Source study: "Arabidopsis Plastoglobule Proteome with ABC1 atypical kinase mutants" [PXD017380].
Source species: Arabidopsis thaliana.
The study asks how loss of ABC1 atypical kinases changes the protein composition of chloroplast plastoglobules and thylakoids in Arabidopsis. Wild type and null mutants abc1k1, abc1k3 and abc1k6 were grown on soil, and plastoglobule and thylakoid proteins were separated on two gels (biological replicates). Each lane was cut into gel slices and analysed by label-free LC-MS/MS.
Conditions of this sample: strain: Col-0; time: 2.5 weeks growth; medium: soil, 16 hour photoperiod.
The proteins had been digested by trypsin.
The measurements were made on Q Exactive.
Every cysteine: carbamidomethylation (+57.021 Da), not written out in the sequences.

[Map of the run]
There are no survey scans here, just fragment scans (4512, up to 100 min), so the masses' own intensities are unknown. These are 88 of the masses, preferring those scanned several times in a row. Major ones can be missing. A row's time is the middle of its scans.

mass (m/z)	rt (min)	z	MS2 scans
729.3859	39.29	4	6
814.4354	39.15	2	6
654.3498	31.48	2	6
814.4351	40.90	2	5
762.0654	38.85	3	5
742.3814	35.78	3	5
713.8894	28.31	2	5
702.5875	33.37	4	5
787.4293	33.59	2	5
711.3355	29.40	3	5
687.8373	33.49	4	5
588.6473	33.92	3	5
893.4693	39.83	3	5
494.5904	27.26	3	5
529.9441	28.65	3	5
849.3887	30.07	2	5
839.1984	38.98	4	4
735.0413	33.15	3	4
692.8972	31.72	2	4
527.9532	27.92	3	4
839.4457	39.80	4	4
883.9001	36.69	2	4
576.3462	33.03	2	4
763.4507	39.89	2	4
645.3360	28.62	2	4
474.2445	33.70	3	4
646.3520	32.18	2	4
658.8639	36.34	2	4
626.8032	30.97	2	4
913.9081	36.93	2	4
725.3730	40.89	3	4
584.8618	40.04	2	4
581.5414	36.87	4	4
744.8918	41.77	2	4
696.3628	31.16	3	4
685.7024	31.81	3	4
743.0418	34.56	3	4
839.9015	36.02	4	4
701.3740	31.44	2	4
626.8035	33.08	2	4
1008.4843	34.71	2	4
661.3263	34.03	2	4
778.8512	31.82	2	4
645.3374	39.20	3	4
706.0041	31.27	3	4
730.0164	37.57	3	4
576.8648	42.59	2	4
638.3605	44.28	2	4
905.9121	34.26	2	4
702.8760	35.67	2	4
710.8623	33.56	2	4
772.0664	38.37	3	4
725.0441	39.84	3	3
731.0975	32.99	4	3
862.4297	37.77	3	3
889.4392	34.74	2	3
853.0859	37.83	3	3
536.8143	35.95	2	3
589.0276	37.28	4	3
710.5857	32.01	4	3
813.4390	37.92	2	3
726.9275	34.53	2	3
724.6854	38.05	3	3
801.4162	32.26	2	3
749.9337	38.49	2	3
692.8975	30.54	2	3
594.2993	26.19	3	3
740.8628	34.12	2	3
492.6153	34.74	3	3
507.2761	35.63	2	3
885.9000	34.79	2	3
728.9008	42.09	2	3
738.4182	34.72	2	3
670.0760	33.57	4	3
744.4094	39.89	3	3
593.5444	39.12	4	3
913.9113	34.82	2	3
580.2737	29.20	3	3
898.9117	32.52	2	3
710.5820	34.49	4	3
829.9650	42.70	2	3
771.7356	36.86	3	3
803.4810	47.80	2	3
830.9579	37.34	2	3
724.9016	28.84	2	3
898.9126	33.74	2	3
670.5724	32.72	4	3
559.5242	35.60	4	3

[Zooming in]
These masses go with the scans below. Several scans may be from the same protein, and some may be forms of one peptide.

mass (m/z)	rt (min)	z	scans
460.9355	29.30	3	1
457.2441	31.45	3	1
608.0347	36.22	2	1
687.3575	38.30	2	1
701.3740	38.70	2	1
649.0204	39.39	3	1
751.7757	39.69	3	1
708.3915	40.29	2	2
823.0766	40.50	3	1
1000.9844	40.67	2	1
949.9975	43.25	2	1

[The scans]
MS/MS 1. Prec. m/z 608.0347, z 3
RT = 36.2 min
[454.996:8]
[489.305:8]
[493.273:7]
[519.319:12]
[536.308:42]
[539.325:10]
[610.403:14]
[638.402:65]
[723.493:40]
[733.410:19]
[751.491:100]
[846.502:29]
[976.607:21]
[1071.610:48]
Peak annotations:
519.319 y5
733.410 y7 +VD
846.502 y8 +L
1071.610 y10 +PQ
536.308 y10++
539.325 b5
638.402 b6 +V
751.491 b7 +L
976.607 b9 +PQ
723.493 a7
Candidate sequences:
1. LRPATVLPQLVDASTLK, 90%
Source protein: 3-isopropylmalate dehydrogenase 1, chloroplastic (IMDH1, Q9FMT1) (or a close relative)

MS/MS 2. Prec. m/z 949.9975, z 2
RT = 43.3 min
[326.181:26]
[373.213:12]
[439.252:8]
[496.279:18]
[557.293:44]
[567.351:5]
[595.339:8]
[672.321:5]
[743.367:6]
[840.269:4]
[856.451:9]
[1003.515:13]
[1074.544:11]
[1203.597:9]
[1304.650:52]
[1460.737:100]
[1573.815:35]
Peak annotations:
373.213 y3 +PEK
557.293 y5 +PS
672.321 y6 +D
743.367 y7 +A
856.451 y8 +L
1003.515 y9 +F
1074.544 y10 +A
1203.597 y11 +E
1304.650 y12 +T
1460.737 y14 +GV
1573.815 y15 +L
439.252 b4
496.279 b5 +G
595.339 b6 +V
567.351 a6
Candidate sequences:
1. DPILGVTEAFLADPSPEK, 99%
Source protein: Aspartate aminotransferase, mitochondrial (ASP1, P46643)

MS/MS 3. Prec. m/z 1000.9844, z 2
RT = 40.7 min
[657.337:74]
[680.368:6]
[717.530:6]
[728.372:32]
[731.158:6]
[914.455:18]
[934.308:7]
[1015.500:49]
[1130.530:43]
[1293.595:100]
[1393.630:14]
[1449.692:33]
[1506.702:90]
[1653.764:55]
Peak annotations:
657.337 y7
728.372 y8 +A
914.455 y9 +W
1015.500 y10 +T
1130.530 y11 +D
1293.595 y12 +Y
1449.692 y14 +GV
1506.702 y15 +G
1653.764 y16 +F
Candidate sequences:
1. ALYFGGVYDTWAPGGGDVR, 99%
Source protein: Photosystem II CP43 reaction center protein (psbC, P56778)

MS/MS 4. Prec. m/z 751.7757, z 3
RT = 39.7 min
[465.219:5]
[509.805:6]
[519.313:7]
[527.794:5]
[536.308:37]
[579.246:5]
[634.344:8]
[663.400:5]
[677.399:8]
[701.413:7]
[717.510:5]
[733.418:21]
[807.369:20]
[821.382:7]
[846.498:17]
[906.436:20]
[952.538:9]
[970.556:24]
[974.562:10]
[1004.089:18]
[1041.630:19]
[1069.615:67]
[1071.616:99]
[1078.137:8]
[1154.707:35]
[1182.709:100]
Relative to scan 1, this peptide measures about 431.22 Da heavier. Recurring here: that scan's y5, y7, y8, y10 and y10++. Shifted by that mass: that scan's b5 to 970.556 (b9 here), b6 to 1069.615 (b10 here), b7 to 1182.709 (b11 here).
Peak annotations:
519.313 y5
634.344 y6 +D
733.418 y7 +V
846.498 y8 +L
974.562 y9 +Q
1071.616 y10 +P
536.308 y10++
1004.089 y19++
701.413 b6
970.556 b9 +PAT
1069.615 b10 +V
1182.709 b11 +L
527.794 y10-NH3++
952.538 b9-H2O
1041.630 a10
1154.707 a11
Candidate sequences:
1. VFANLRPATVLPQLVDASTLK, 99%
Source protein: 3-isopropylmalate dehydrogenase 1, chloroplastic (IMDH1, Q9FMT1) (or a close relative)

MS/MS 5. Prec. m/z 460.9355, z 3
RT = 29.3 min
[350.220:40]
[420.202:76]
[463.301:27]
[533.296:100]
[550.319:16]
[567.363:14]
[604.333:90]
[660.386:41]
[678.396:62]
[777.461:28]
Peak annotations:
533.296 y5
604.333 y6 +A
350.220 b3 +LVH
463.301 b4 +I
678.396 b6 +SQ
777.461 b7 +V
660.386 b6-H2O
Candidate sequences:
1. LVHISQVALGESK, 99%
Source protein: Histone deacetylase HDT3 (HDT3, Q9LZR5)

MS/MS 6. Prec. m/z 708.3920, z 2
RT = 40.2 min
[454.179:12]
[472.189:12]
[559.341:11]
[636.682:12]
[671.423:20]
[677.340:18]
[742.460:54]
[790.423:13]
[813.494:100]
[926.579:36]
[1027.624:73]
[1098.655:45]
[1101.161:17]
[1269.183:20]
Peak annotations:
671.423 y6
742.460 y7 +A
813.494 y8 +A
926.579 y9 +L
1027.624 y10 +T
1098.655 y11 +A
472.189 b5-H2O
Candidate sequences:
1. EGMATLAALNVLGR, 90%
Source protein: Glycerate dehydrogenase HPR, peroxisomal (HPR, Q9C9W5)

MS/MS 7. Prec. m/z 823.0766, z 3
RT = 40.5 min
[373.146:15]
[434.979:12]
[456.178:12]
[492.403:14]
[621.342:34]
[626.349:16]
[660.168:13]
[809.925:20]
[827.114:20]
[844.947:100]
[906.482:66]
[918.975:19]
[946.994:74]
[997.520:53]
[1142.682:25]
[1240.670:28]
Peak annotations:
1142.682 y11
844.947 y15++
946.994 y17++ +GF
997.520 y18++ +T
456.178 b4-H2O
Candidate sequences:
1. DQETTGFAWW[Dioxidation]AGNARLINLSGK, 20%
2. DQETTGFAW[Dioxidation]WAGNARLINLSGK, 20%
Source protein: Photosystem II CP43 reaction center protein (psbC, P56778), if the peptide is right

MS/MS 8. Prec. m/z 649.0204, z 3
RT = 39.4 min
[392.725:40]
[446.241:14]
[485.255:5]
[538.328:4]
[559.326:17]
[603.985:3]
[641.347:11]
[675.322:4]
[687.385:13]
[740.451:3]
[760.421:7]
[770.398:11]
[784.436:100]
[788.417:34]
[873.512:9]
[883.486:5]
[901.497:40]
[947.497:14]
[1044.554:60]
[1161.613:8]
Peak annotations:
446.241 y4
559.326 y5 +L
687.385 y6 +Q
784.436 y7 +P
392.725 y7++
947.497 y8 +Y
1044.554 y9 +P
485.255 b4
641.347 b6 +VG
788.417 b7 +F
901.497 b8 +L
1161.613 b10 +PY
770.398 b7-H2O
883.486 b8-H2O
760.421 a7
873.512 a8
Candidate sequences:
1. FHSLVGFLPYPQLSPSR, 99%
Source protein: AT3g23700/MYM9_3 (SRRP1, Q9LK47)

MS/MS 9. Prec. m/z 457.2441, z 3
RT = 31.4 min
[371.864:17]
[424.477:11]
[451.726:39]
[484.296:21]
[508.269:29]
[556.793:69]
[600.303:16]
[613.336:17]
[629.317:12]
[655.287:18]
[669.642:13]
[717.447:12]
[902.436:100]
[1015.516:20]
Peak annotations:
484.296 y4
613.336 y5 +E
902.436 y7 +SW[Oxidation]
451.726 y7++
1015.516 y8 +L
508.269 y8++
556.793 y9++ +P
600.303 y10++ +S
Candidate sequences:
1. LGSPLSW[Oxidation]EHVTK, 75%
Source protein: Aspartate aminotransferase, mitochondrial (ASP1, P46643), if the peptide is right

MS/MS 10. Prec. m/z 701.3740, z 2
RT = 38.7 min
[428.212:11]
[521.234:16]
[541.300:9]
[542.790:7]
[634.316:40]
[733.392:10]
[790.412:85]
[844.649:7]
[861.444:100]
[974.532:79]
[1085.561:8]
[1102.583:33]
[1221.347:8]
Peak annotations:
521.234 y5
634.316 y6 +L
733.392 y7 +V
790.412 y8 +G
861.444 y9 +A
974.532 y10 +L
1102.583 y11 +Q
428.212 b4
541.300 b5 +L
1085.561 y11-NH3
542.790 y11-H2O++
Candidate sequences:
1. DALQLAGVLSSDGR, 99%
Source protein: Shewanella-like protein phosphatase 1 (SLP1, Q8L774)

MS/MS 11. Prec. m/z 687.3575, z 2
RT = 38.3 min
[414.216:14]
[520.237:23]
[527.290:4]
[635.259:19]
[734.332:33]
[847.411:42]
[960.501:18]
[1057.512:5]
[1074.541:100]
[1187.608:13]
Peak annotations:
520.237 y4
635.259 y5 +D
734.332 y6 +V
847.411 y7 +L
960.501 y8 +L
1074.541 y9 +N
1187.608 y10 +I
414.216 b3 +WIN
527.290 b4 +L
1057.512 y9-NH3
Candidate sequences:
1. WINLLVDQGCR, 99%
Source protein: Glycerate dehydrogenase HPR, peroxisomal (HPR, Q9C9W5)

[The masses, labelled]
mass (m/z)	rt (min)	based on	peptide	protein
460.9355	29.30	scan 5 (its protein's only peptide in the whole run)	LVHISQVALGESK	HDT3 (rests on one peptide)
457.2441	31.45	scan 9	LGSPLSW[Oxidation]EHVTK (uncertain)	ASP1, if the peptide is right
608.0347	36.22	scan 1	LRPATVLPQLVDASTLK	IMDH1 (or a close relative)
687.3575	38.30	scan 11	WINLLVDQGCR	HPR
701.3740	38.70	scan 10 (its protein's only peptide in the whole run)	DALQLAGVLSSDGR	SLP1 (rests on one peptide)
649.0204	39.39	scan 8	FHSLVGFLPYPQLSPSR	SRRP1
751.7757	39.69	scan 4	VFANLRPATVLPQLVDASTLK	IMDH1 (or a close relative)
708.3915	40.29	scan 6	EGMATLAALNVLGR	HPR
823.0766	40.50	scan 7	DQETTGFAWW[Dioxidation]AGNARLINLSGK (only a guess)	psbC, if the peptide is right
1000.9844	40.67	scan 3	ALYFGGVYDTWAPGGGDVR	psbC
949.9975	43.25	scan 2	DPILGVTEAFLADPSPEK	ASP1

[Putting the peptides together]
- Scans 1 and 4: 2 peptides of 3-isopropylmalate dehydrogenase 1, chloroplastic (IMDH1, Q9FMT1). These scans cover residues 145-165 of its 409 residues. Each could also come from a close relative.
- Scans 6 and 11: 2 peptides of Glycerate dehydrogenase HPR, peroxisomal (HPR, Q9C9W5). These scans cover residues 29-39 and 330-343 of its 386 residues.